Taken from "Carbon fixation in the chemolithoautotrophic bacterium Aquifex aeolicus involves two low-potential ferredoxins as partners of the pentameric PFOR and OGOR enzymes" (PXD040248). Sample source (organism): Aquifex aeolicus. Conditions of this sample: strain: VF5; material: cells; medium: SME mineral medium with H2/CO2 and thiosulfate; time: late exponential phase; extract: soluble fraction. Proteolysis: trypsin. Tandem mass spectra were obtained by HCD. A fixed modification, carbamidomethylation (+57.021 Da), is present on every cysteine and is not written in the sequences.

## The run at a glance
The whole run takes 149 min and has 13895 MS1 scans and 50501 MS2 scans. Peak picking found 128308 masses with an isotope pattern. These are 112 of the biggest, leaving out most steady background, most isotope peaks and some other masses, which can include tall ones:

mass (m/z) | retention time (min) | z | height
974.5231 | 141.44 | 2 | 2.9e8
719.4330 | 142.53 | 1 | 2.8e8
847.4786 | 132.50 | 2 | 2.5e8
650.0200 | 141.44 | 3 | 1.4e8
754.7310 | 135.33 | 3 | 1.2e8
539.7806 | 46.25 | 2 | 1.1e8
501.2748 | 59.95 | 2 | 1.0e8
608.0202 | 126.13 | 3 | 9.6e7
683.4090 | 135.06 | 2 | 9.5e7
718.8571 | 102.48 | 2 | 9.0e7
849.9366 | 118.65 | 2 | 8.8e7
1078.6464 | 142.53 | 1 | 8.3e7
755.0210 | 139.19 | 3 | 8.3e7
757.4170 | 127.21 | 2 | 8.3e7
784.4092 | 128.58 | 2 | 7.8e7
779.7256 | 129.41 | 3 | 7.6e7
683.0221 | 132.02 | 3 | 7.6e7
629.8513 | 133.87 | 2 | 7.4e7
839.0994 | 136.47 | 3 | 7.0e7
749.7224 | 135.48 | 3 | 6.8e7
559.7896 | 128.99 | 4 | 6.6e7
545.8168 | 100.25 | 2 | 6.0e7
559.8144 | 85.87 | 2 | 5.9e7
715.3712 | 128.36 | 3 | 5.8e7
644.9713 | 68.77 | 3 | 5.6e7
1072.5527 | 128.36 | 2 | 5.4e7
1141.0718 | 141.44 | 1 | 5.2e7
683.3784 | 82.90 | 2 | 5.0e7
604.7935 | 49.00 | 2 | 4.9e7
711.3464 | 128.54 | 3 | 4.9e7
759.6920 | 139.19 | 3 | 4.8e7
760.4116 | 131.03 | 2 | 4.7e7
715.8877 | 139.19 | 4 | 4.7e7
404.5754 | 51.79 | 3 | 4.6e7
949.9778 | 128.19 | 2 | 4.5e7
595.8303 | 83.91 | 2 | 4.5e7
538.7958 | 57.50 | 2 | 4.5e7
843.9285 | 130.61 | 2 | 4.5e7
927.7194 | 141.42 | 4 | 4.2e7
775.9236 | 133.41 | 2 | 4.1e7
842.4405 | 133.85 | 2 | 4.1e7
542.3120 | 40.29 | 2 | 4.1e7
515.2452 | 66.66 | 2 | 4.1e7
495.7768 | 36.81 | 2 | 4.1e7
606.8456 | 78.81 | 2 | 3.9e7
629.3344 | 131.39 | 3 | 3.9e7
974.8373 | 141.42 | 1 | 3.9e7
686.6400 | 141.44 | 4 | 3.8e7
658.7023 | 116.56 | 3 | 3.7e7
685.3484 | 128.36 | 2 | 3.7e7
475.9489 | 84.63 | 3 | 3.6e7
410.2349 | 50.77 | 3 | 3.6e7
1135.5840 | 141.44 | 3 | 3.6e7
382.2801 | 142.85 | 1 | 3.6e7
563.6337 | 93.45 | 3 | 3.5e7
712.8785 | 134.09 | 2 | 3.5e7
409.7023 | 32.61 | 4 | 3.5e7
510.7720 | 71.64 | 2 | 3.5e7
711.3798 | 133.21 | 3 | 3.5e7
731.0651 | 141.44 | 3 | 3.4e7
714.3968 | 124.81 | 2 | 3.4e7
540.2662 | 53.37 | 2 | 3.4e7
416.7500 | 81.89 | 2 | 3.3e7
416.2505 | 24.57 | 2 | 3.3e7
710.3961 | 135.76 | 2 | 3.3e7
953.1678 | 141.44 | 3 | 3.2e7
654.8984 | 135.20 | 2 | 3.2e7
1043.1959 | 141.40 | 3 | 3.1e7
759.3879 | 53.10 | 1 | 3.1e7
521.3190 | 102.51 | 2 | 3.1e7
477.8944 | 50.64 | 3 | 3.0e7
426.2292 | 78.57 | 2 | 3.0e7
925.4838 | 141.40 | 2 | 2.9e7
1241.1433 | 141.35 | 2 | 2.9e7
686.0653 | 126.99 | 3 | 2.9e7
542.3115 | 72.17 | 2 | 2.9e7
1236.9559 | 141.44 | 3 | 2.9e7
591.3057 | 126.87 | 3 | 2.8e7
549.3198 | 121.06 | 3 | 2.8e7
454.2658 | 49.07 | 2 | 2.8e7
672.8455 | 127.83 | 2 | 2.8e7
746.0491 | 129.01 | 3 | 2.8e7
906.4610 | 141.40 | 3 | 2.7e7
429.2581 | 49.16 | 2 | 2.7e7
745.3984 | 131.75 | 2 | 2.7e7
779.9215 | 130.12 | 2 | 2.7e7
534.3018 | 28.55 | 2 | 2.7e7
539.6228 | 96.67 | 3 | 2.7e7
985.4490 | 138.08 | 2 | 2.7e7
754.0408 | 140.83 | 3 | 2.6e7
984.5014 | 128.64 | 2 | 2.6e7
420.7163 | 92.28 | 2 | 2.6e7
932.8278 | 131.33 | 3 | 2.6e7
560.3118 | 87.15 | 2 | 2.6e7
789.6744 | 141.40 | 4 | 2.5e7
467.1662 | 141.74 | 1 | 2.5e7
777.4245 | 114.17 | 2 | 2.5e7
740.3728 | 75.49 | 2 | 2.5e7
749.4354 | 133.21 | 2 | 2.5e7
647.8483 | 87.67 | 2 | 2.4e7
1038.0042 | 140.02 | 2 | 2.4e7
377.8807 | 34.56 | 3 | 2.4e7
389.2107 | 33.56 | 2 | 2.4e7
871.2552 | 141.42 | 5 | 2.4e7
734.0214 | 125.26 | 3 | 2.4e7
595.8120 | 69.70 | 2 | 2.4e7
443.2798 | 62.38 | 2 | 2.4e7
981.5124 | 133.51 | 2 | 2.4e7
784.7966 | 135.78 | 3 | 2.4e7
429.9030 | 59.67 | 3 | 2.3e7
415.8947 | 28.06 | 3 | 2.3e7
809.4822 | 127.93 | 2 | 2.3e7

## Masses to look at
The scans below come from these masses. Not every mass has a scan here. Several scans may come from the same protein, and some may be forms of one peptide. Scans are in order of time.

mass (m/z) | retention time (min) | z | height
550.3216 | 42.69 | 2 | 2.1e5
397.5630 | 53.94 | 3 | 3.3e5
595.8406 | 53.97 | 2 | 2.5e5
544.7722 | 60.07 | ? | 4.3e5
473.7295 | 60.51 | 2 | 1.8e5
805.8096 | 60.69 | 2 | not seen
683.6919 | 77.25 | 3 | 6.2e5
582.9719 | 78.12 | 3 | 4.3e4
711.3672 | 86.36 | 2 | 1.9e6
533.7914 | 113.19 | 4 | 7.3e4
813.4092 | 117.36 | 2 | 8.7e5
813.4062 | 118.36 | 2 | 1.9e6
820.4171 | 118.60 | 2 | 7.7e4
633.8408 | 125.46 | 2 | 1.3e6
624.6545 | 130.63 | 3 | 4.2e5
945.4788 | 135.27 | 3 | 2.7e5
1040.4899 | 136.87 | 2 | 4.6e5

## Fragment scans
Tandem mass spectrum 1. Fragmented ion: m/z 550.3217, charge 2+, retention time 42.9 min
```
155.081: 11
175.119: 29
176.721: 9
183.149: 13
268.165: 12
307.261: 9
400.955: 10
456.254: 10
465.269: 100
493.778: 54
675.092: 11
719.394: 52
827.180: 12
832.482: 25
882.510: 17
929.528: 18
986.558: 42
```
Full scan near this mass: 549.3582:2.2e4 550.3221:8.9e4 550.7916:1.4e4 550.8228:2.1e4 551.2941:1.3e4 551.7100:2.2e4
Proposed sequence: IGPLSEEVKK
P(correct): 0.90
Assignments:
```
155.081: 11 [internal-GP]
175.119: 29 [unknown]
176.721: 9 [unknown]
183.149: 13 [unknown]
268.165: 12 [b3]
307.261: 9 [unknown]
400.955: 10 [unknown]
456.254: 10 [unknown]
465.269: 100 [y8++]
493.778: 54 [y9++]
675.092: 11 [unknown]
719.394: 52 [y6]
827.180: 12 [unknown]
832.482: 25 [y7]
882.510: 17 [unknown]
929.528: 18 [y8]
986.558: 42 [y9]
```

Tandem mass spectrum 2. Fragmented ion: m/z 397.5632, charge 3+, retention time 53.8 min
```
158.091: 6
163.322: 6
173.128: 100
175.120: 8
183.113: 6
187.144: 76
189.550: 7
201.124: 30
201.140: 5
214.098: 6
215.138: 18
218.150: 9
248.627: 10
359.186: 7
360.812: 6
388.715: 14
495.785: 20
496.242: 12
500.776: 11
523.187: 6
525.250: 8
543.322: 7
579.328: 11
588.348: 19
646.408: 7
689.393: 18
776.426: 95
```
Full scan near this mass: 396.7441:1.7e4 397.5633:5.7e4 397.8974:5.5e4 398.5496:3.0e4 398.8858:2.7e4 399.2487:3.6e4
Proposed sequence: SLTISTGLRDK
P(correct): 0.90
Assignments:
```
158.091: 6 [unknown]
163.322: 6 [unknown]
173.128: 100 [a2]
175.120: 8 [unknown]
183.113: 6 [b2-H2O]
187.144: 76 [internal-LT-CO]
189.550: 7 [unknown]
201.124: 30 [b2]
201.140: 5 [unknown]
214.098: 6 [unknown]
215.138: 18 [internal-LT]
218.150: 9 [unknown]
248.627: 10 [unknown]
359.186: 7 [unknown]
360.812: 6 [unknown]
388.715: 14 [y7++]
495.785: 20 [y9++]
496.242: 12 [unknown]
500.776: 11 [unknown]
523.187: 6 [unknown]
525.250: 8 [unknown]
543.322: 7 [y10-H2O++]
579.328: 11 [unknown]
588.348: 19 [y5]
646.408: 7 [unknown]
689.393: 18 [y6]
776.426: 95 [y7]
```

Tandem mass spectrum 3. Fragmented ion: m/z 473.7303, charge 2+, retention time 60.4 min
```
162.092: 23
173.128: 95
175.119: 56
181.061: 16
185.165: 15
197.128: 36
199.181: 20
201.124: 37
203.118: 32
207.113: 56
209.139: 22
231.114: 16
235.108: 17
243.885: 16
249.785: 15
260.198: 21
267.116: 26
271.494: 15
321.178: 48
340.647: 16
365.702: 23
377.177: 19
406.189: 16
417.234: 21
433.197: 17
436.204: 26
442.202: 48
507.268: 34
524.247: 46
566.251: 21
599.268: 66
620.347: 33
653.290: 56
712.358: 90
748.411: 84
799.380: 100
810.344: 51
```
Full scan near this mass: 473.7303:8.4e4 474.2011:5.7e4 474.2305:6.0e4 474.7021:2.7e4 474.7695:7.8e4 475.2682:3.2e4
Proposed sequence: FSIYDSSK
P(correct): 0.99
Assignments:
```
162.092: 23 [unknown]
173.128: 95 [unknown]
175.119: 56 [unknown]
181.061: 16 [unknown]
185.165: 15 [unknown]
197.128: 36 [unknown]
199.181: 20 [unknown]
201.124: 37 [unknown]
203.118: 32 [unknown]
207.113: 56 [a2]
209.139: 22 [unknown]
231.114: 16 [unknown]
235.108: 17 [b2]
243.885: 16 [unknown]
249.785: 15 [unknown]
260.198: 21 [unknown]
267.116: 26 [unknown]
271.494: 15 [unknown]
321.178: 48 [y3]
340.647: 16 [unknown]
365.702: 23 [unknown]
377.177: 19 [unknown]
406.189: 16 [unknown]
417.234: 21 [unknown]
433.197: 17 [unknown]
436.204: 26 [y4]
442.202: 48 [unknown]
507.268: 34 [unknown]
524.247: 46 [unknown]
566.251: 21 [unknown]
599.268: 66 [y5]
620.347: 33 [unknown]
653.290: 56 [unknown]
712.358: 90 [y6]
748.411: 84 [unknown]
799.380: 100 [y7]
810.344: 51 [unknown]
```

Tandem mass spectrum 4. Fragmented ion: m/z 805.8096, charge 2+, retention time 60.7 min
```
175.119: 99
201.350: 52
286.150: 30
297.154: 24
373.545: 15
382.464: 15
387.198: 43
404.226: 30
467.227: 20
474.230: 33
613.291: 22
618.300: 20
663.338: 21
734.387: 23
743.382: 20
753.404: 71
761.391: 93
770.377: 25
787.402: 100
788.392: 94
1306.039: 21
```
Proposed sequence: not identified

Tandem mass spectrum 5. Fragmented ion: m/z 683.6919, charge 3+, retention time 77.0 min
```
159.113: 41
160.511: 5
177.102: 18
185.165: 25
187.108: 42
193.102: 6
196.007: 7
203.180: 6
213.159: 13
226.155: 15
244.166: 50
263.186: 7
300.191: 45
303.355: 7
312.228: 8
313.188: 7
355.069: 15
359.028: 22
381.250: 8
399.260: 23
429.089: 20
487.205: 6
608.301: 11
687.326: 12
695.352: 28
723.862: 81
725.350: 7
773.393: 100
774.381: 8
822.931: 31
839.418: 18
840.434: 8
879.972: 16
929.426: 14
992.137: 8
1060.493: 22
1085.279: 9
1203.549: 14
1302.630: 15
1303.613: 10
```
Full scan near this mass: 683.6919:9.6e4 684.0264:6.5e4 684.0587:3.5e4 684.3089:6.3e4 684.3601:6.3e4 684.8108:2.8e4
Proposed sequence: unidentified

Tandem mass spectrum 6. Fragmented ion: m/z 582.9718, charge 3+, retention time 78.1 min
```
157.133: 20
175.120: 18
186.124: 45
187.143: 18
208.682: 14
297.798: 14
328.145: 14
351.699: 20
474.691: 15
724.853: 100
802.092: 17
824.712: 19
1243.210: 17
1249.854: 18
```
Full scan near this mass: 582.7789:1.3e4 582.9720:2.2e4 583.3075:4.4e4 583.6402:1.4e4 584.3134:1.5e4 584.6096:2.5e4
Proposed sequence: LGKPEEYIDERLER
P(correct): 0.60
Assignments:
```
157.133: 20 [unknown]
175.120: 18 [y1]
186.124: 45 [unknown]
187.143: 18 [unknown]
208.682: 14 [unknown]
297.798: 14 [unknown]
328.145: 14 [unknown]
351.699: 20 [y5++]
474.691: 15 [unknown]
724.853: 100 [y11++]
802.092: 17 [unknown]
824.712: 19 [unknown]
1243.210: 17 [unknown]
1249.854: 18 [unknown]
```

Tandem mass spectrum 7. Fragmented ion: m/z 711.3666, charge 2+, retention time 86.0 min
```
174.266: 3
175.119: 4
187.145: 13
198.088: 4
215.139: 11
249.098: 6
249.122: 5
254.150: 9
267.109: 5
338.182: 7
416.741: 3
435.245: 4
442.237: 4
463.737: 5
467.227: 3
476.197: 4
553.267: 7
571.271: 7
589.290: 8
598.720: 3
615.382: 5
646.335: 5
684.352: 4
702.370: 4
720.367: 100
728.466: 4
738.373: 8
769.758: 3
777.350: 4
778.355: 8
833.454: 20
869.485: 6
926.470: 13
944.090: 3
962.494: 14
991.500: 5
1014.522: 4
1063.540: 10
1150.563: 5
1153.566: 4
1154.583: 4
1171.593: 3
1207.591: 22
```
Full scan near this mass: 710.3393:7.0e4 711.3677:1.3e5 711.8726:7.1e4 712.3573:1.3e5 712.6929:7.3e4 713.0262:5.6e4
Proposed sequence: LTGSTEIPGVEYR
P(correct): 0.99
Assignments:
```
174.266: 3 [unknown]
175.119: 4 [y1]
187.145: 13 [a2]
198.088: 4 [unknown]
215.139: 11 [b2]
249.098: 6 [unknown]
249.122: 5 [unknown]
254.150: 9 [b3-H2O]
267.109: 5 [unknown]
338.182: 7 [y2]
416.741: 3 [unknown]
435.245: 4 [unknown]
442.237: 4 [b5-H2O]
463.737: 5 [unknown]
467.227: 3 [y3]
476.197: 4 [unknown]
553.267: 7 [unknown]
571.271: 7 [b6-H2O]
589.290: 8 [b6]
598.720: 3 [unknown]
615.382: 5 [unknown]
646.335: 5 [unknown]
684.352: 4 [b7-H2O]
702.370: 4 [b7]
720.367: 100 [y6]
728.466: 4 [unknown]
738.373: 8 [unknown]
769.758: 3 [unknown]
777.350: 4 [unknown]
778.355: 8 [unknown]
833.454: 20 [y7]
869.485: 6 [unknown]
926.470: 13 [unknown]
944.090: 3 [unknown]
962.494: 14 [y8]
991.500: 5 [unknown]
1014.522: 4 [unknown]
1063.540: 10 [y9]
1150.563: 5 [y10]
1153.566: 4 [unknown]
1154.583: 4 [unknown]
1171.593: 3 [unknown]
1207.591: 22 [y11]
```

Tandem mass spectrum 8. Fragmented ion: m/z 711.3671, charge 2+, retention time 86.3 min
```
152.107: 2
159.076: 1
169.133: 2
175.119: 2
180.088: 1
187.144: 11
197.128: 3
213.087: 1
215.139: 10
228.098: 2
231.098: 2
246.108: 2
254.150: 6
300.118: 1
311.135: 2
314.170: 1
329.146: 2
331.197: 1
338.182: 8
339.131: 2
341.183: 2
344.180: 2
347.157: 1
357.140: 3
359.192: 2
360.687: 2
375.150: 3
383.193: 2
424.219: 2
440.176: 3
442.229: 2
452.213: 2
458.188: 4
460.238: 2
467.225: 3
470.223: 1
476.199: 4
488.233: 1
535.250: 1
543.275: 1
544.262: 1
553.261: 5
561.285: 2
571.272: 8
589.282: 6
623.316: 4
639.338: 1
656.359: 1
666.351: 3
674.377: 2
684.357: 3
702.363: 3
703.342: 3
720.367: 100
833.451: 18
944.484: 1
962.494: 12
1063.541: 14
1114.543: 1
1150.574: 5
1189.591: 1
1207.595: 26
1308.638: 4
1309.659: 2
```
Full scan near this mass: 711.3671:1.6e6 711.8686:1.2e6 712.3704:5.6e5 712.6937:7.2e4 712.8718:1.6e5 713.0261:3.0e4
The same precursor as scan 7 and at about the same time. Recurring here: scan 7's y2, y3, y6, y7, y8, y9, y10 and y11.
Proposed sequence: LTGSTEIPGVEYR
P(correct): 0.99
Assignments:
```
152.107: 2 [unknown]
159.076: 1 [internal-TG]
169.133: 2 [unknown]
175.119: 2 [y1]
180.088: 1 [unknown]
187.144: 11 [a2]
197.128: 3 [b2-H2O]
213.087: 1 [internal-TE-H2O]
215.139: 10 [b2]
228.098: 2 [internal-TGS-H2O]
231.098: 2 [internal-TE]
246.108: 2 [internal-TGS]
254.150: 6 [b3-H2O]
300.118: 1 [unknown]
311.135: 2 [unknown]
314.170: 1 [unknown]
329.146: 2 [unknown]
331.197: 1 [a4]
338.182: 8 [y2]
339.131: 2 [unknown]
341.183: 2 [b4-H2O]
344.180: 2 [internal-TEI]
347.157: 1 [internal-TGST]
357.140: 3 [unknown]
359.192: 2 [b4]
360.687: 2 [y6++]
375.150: 3 [internal-GSTE]
383.193: 2 [internal-PGVE]
424.219: 2 [unknown]
440.176: 3 [unknown]
442.229: 2 [b5-H2O]
452.213: 2 [unknown]
458.188: 4 [unknown]
460.238: 2 [b5]
467.225: 3 [y3]
470.223: 1 [unknown]
476.199: 4 [unknown]
488.233: 1 [unknown]
535.250: 1 [unknown]
543.275: 1 [unknown]
544.262: 1 [unknown]
553.261: 5 [unknown]
561.285: 2 [a6]
571.272: 8 [b6-H2O]
589.282: 6 [b6]
623.316: 4 [y5]
639.338: 1 [unknown]
656.359: 1 [unknown]
666.351: 3 [unknown]
674.377: 2 [unknown]
684.357: 3 [b7-H2O]
702.363: 3 [b7]
703.342: 3 [y6-NH3]
720.367: 100 [y6]
833.451: 18 [y7]
944.484: 1 [y8-H2O]
962.494: 12 [y8]
1063.541: 14 [y9]
1114.543: 1 [unknown]
1150.574: 5 [y10]
1189.591: 1 [y11-H2O]
1207.595: 26 [y11]
1308.638: 4 [y12]
1309.659: 2 [unknown]
```

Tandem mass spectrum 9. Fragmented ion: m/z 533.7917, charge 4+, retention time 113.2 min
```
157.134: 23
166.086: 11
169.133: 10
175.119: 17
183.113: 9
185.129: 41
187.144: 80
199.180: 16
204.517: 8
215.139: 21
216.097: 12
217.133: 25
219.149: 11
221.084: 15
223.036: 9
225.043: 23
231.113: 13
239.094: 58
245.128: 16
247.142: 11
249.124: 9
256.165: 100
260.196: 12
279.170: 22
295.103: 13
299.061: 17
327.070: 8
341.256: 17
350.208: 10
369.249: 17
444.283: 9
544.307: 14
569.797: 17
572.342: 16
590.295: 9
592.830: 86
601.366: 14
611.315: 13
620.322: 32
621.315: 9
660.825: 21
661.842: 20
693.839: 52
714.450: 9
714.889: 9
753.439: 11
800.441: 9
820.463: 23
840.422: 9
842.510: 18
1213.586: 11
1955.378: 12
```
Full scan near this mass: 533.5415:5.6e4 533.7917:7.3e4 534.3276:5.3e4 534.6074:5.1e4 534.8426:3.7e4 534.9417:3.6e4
Proposed sequence: ANVTFGLPFPPEIKEESKK selected as M+1
P(correct): 0.90
Assignments:
```
157.134: 23 [unknown]
166.086: 11 [unknown]
169.133: 10 [unknown]
175.119: 17 [unknown]
183.113: 9 [unknown]
185.129: 41 [unknown]
187.144: 80 [unknown]
199.180: 16 [unknown]
204.517: 8 [unknown]
215.139: 21 [unknown]
216.097: 12 [unknown]
217.133: 25 [unknown]
219.149: 11 [unknown]
221.084: 15 [unknown]
223.036: 9 [unknown]
225.043: 23 [unknown]
231.113: 13 [unknown]
239.094: 58 [unknown]
245.128: 16 [unknown]
247.142: 11 [unknown]
249.124: 9 [unknown]
256.165: 100 [unknown]
260.196: 12 [unknown]
279.170: 22 [unknown]
295.103: 13 [unknown]
299.061: 17 [unknown]
327.070: 8 [unknown]
341.256: 17 [unknown]
350.208: 10 [unknown]
369.249: 17 [unknown]
444.283: 9 [unknown]
544.307: 14 [y9++]
569.797: 17 [unknown]
572.342: 16 [unknown]
590.295: 9 [b6]
592.830: 86 [y10++]
601.366: 14 [unknown]
611.315: 13 [unknown]
620.322: 32 [y5]
621.315: 9 [unknown]
660.825: 21 [unknown]
661.842: 20 [unknown]
693.839: 52 [unknown]
714.450: 9 [unknown]
714.889: 9 [y12++]
753.439: 11 [unknown]
800.441: 9 [b8]
820.463: 23 [unknown]
840.422: 9 [unknown]
842.510: 18 [unknown]
1213.586: 11 [unknown]
1955.378: 12 [unknown]
```

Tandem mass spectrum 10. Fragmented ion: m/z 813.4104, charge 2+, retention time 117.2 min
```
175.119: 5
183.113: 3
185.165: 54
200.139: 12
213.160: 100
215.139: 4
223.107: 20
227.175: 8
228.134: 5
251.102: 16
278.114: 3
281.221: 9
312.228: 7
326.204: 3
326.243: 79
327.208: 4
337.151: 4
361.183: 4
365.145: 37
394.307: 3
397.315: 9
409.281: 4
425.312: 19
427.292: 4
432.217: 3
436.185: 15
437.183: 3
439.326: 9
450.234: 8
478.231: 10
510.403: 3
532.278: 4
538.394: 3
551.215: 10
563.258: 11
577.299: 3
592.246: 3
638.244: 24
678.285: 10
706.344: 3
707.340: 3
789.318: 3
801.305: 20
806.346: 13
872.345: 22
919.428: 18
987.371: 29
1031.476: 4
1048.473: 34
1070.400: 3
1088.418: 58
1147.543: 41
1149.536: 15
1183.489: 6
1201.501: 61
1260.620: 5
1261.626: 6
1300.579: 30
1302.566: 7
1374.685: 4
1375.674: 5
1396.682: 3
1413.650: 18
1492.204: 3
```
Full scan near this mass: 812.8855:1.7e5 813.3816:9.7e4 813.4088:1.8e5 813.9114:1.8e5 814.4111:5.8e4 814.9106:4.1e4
Proposed sequence: VLLVLTDAYSDCEK
P(correct): 0.99
Assignments:
```
175.119: 5 [unknown]
183.113: 3 [unknown]
185.165: 54 [a2]
200.139: 12 [unknown]
213.160: 100 [b2]
215.139: 4 [internal-LT]
223.107: 20 [unknown]
227.175: 8 [internal-LL]
228.134: 5 [unknown]
251.102: 16 [unknown]
278.114: 3 [unknown]
281.221: 9 [unknown]
312.228: 7 [unknown]
326.204: 3 [unknown]
326.243: 79 [b3]
327.208: 4 [unknown]
337.151: 4 [unknown]
361.183: 4 [unknown]
365.145: 37 [unknown]
394.307: 3 [unknown]
397.315: 9 [a4]
409.281: 4 [unknown]
425.312: 19 [b4]
427.292: 4 [internal-LVLT]
432.217: 3 [unknown]
436.185: 15 [y3]
437.183: 3 [unknown]
439.326: 9 [internal-LLVL]
450.234: 8 [unknown]
478.231: 10 [unknown]
510.403: 3 [a5]
532.278: 4 [unknown]
538.394: 3 [b5]
551.215: 10 [y4]
563.258: 11 [unknown]
577.299: 3 [unknown]
592.246: 3 [y10-H2O++]
638.244: 24 [y5]
678.285: 10 [unknown]
706.344: 3 [unknown]
707.340: 3 [unknown]
789.318: 3 [unknown]
801.305: 20 [y6]
806.346: 13 [unknown]
872.345: 22 [y7]
919.428: 18 [unknown]
987.371: 29 [y8]
1031.476: 4 [unknown]
1048.473: 34 [unknown]
1070.400: 3 [y9-H2O]
1088.418: 58 [y9]
1147.543: 41 [unknown]
1149.536: 15 [unknown]
1183.489: 6 [y10-H2O]
1201.501: 61 [y10]
1260.620: 5 [unknown]
1261.626: 6 [unknown]
1300.579: 30 [y11]
1302.566: 7 [unknown]
1374.685: 4 [unknown]
1375.674: 5 [unknown]
1396.682: 3 [unknown]
1413.650: 18 [y12]
1492.204: 3 [unknown]
```
Probably mixed in: SYNIVELQDMAGER, 2+, precursor 812.89. Ions: y1 at 175.12; b2 at 251.10; y3 at 361.18; b3 at 365.15; y4 at 432.22; b4 at 478.23; y5 at 563.26; b5 at 577.30; y6 at 678.29; b6 at 706.34; y7 at 806.35; y8 at 919.43; y9 at 1048.47; y10 at 1147.54; y11 at 1260.62

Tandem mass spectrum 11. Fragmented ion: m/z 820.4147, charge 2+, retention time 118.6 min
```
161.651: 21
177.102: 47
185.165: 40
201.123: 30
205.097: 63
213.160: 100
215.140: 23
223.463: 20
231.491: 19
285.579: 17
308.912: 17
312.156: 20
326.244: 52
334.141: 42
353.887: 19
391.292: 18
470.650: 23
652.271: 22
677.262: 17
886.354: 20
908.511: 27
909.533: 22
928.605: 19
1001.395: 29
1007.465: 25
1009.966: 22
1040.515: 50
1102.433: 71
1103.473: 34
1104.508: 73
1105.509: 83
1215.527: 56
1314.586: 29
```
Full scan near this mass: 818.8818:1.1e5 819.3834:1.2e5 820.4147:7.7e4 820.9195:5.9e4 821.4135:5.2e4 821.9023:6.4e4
Proposed sequence: no peptide assigned

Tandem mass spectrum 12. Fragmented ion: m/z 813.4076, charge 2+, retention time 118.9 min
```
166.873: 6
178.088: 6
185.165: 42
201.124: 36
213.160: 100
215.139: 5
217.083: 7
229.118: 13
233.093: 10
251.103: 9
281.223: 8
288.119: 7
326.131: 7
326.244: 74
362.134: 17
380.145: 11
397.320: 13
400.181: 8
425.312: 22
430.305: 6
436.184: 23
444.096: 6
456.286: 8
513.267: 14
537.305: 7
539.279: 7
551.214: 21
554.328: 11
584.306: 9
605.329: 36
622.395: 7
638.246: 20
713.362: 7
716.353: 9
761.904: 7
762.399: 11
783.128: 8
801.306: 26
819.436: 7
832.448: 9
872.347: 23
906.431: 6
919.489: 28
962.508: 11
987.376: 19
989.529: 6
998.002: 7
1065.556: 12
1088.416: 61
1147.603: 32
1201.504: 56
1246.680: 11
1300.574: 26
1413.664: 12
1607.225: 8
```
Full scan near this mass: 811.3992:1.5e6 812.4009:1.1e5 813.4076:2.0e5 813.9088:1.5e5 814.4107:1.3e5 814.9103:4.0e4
Same precursor as scan 10, but 2 min later. Shared peaks include scan 10's y5, y6, y7, y8, y9, y10, y11 and y12.
Proposed sequence: VLLVLTDAYSDCEK
P(correct): 0.99
Assignments:
```
166.873: 6 [unknown]
178.088: 6 [unknown]
185.165: 42 [a2]
201.124: 36 [unknown]
213.160: 100 [b2]
215.139: 5 [internal-LT]
217.083: 7 [internal-TD]
229.118: 13 [unknown]
233.093: 10 [unknown]
251.103: 9 [unknown]
281.223: 8 [unknown]
288.119: 7 [internal-TDA]
326.131: 7 [unknown]
326.244: 74 [b3]
362.134: 17 [unknown]
380.145: 11 [unknown]
397.320: 13 [a4]
400.181: 8 [unknown]
425.312: 22 [b4]
430.305: 6 [unknown]
436.184: 23 [y3]
444.096: 6 [unknown]
456.286: 8 [unknown]
513.267: 14 [unknown]
537.305: 7 [unknown]
539.279: 7 [unknown]
551.214: 21 [y4]
554.328: 11 [unknown]
584.306: 9 [unknown]
605.329: 36 [unknown]
622.395: 7 [unknown]
638.246: 20 [y5]
713.362: 7 [unknown]
716.353: 9 [unknown]
761.904: 7 [unknown]
762.399: 11 [unknown]
783.128: 8 [unknown]
801.306: 26 [y6]
819.436: 7 [unknown]
832.448: 9 [unknown]
872.347: 23 [y7]
906.431: 6 [unknown]
919.489: 28 [unknown]
962.508: 11 [unknown]
987.376: 19 [y8]
989.529: 6 [unknown]
998.002: 7 [unknown]
1065.556: 12 [unknown]
1088.416: 61 [y9]
1147.603: 32 [unknown]
1201.504: 56 [y10]
1246.680: 11 [unknown]
1300.574: 26 [y11]
1413.664: 12 [y12]
1607.225: 8 [unknown]
```
Probably mixed in: YSEVDLSVQPDFVK, 2+, precursor 813.41. Ions: b2 at 251.10; b3 at 380.15; y5 at 605.33; y8 at 919.49; y10 at 1147.60

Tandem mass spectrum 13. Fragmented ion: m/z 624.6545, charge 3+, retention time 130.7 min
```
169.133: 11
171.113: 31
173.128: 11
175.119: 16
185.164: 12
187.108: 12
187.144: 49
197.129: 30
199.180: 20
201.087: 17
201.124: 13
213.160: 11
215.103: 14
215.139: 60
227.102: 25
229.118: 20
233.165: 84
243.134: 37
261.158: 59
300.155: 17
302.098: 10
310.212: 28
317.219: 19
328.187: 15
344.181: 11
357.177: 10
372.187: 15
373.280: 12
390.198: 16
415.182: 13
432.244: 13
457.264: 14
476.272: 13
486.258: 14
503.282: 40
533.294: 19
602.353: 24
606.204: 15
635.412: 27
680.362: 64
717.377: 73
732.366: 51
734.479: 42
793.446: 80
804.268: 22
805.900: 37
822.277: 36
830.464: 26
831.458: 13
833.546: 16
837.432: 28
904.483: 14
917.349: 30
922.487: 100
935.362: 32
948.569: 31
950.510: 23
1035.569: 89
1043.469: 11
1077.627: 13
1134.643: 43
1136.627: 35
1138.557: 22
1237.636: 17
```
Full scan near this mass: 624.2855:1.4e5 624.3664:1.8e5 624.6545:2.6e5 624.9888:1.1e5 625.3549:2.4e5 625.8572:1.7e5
Proposed sequence: FIFPEVSEEEIEKFK selected as M+1
P(correct): 0.90
Assignments:
```
169.133: 11 [unknown]
171.113: 31 [unknown]
173.128: 11 [unknown]
175.119: 16 [unknown]
185.164: 12 [unknown]
187.108: 12 [unknown]
187.144: 49 [unknown]
197.129: 30 [unknown]
199.180: 20 [unknown]
201.087: 17 [unknown]
201.124: 13 [unknown]
213.160: 11 [unknown]
215.103: 14 [unknown]
215.139: 60 [unknown]
227.102: 25 [unknown]
229.118: 20 [unknown]
233.165: 84 [a2]
243.134: 37 [unknown]
261.158: 59 [b2]
300.155: 17 [unknown]
302.098: 10 [unknown]
310.212: 28 [unknown]
317.219: 19 [unknown]
328.187: 15 [unknown]
344.181: 11 [unknown]
357.177: 10 [unknown]
372.187: 15 [unknown]
373.280: 12 [unknown]
390.198: 16 [unknown]
415.182: 13 [unknown]
432.244: 13 [unknown]
457.264: 14 [unknown]
476.272: 13 [unknown]
486.258: 14 [unknown]
503.282: 40 [unknown]
533.294: 19 [unknown]
602.353: 24 [unknown]
606.204: 15 [unknown]
635.412: 27 [unknown]
680.362: 64 [unknown]
717.377: 73 [unknown]
732.366: 51 [y12++]
734.479: 42 [unknown]
793.446: 80 [y6]
804.268: 22 [unknown]
805.900: 37 [y13++]
822.277: 36 [unknown]
830.464: 26 [unknown]
831.458: 13 [unknown]
833.546: 16 [unknown]
837.432: 28 [unknown]
904.483: 14 [y7-H2O]
917.349: 30 [unknown]
922.487: 100 [y7]
935.362: 32 [unknown]
948.569: 31 [unknown]
950.510: 23 [unknown]
1035.569: 89 [unknown]
1043.469: 11 [unknown]
1077.627: 13 [unknown]
1134.643: 43 [unknown]
1136.627: 35 [unknown]
1138.557: 22 [y9]
1237.636: 17 [y10]
```

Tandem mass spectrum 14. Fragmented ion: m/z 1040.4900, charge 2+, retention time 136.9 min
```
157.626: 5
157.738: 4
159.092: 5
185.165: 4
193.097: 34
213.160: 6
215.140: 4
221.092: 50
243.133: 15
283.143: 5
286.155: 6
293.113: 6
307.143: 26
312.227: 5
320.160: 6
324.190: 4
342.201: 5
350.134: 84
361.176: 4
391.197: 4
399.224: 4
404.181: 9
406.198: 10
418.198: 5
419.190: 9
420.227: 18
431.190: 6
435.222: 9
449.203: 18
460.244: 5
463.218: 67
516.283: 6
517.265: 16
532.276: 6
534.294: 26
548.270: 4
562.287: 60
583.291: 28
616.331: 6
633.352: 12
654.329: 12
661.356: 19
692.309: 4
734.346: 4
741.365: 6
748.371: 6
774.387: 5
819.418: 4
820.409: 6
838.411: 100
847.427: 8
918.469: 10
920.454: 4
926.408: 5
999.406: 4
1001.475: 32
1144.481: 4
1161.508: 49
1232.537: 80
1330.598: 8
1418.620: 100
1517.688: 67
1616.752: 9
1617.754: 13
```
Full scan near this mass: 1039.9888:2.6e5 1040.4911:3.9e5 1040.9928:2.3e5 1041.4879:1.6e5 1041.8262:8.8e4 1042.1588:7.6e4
Proposed sequence: GYELVVWACYPSAYLCK selected as M+1
P(correct): 0.99
Assignments:
```
157.626: 5 [unknown]
157.738: 4 [unknown]
159.092: 5 [W immonium]
185.165: 4 [internal-LV-CO]
193.097: 34 [a2]
213.160: 6 [internal-LV]
215.140: 4 [internal-EL-CO]
221.092: 50 [b2]
243.133: 15 [internal-EL]
283.143: 5 [unknown]
286.155: 6 [internal-VW]
293.113: 6 [internal-YE]
307.143: 26 [y2]
312.227: 5 [internal-LVV]
320.160: 6 [unknown]
324.190: 4 [internal-ELV-H2O]
342.201: 5 [internal-ELV]
350.134: 84 [b3]
361.176: 4 [unknown]
391.197: 4 [unknown]
399.224: 4 [unknown]
404.181: 9 [unknown]
406.198: 10 [internal-YEL]
418.198: 5 [unknown]
419.190: 9 [internal-YPSA]
420.227: 18 [y3]
431.190: 6 [unknown]
435.222: 9 [a4]
449.203: 18 [unknown]
460.244: 5 [unknown]
463.218: 67 [b4]
516.283: 6 [unknown]
517.265: 16 [unknown]
532.276: 6 [internal-PSAYL]
534.294: 26 [a5]
548.270: 4 [unknown]
562.287: 60 [b5]
583.291: 28 [y4]
616.331: 6 [unknown]
633.352: 12 [unknown]
654.329: 12 [y5]
661.356: 19 [b6]
692.309: 4 [internal-PSAYLC]
734.346: 4 [unknown]
741.365: 6 [y6]
748.371: 6 [unknown]
774.387: 5 [unknown]
819.418: 4 [unknown]
820.409: 6 [y7-H2O]
838.411: 100 [y7]
847.427: 8 [b7]
918.469: 10 [b8]
920.454: 4 [unknown]
926.408: 5 [unknown]
999.406: 4 [unknown]
1001.475: 32 [y8]
1144.481: 4 [y9-NH3]
1161.508: 49 [y9]
1232.537: 80 [y10]
1330.598: 8 [unknown]
1418.620: 100 [y11]
1517.688: 67 [y12]
1616.752: 9 [y13]
1617.754: 13 [y13 isotope]
```

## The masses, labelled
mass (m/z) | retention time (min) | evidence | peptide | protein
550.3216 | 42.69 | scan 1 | IGPLSEEVKK | aq_178
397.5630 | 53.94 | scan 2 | SLTISTGLRDK | aq_1545
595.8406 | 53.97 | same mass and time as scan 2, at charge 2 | SLTISTGLRDK | aq_1545
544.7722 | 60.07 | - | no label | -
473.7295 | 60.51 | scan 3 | FSIYDSSK | aq_1545
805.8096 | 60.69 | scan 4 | no label | -
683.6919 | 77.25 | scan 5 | no label | -
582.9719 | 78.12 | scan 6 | LGKPEEYIDERLER (uncertain) | aq_1545, if the peptide is right
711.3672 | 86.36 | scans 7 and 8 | LTGSTEIPGVEYR | aq_178
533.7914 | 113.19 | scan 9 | ANVTFGLPFPPEIKEESKK selected as M+1 | aq_178
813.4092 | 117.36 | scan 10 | VLLVLTDAYSDCEK | aq_178
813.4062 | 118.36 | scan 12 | VLLVLTDAYSDCEK | aq_178
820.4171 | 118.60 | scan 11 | no label | -
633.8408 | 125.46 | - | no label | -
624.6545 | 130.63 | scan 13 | FIFPEVSEEEIEKFK selected as M+1 | aq_1545
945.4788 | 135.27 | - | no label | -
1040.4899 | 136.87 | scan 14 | GYELVVWACYPSAYLCK selected as M+1 | aq_178

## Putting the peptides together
- Scans 1, 7, 8, 9, 10, 12 and 14: 5 peptides of Universal stress protein Aq_178 (aq_178, O66565). These scans cover residues 3-16, 47-65, 78-100 and 106-122 of its 135 residues.
- Scans 2, 3 and 13: 3 peptides of Uncharacterized protein aq_1545 (aq_1545, O67499). These scans cover residues 388-398, 400-407 and 418-432 of its 477 residues. Scan 6 may belong here too.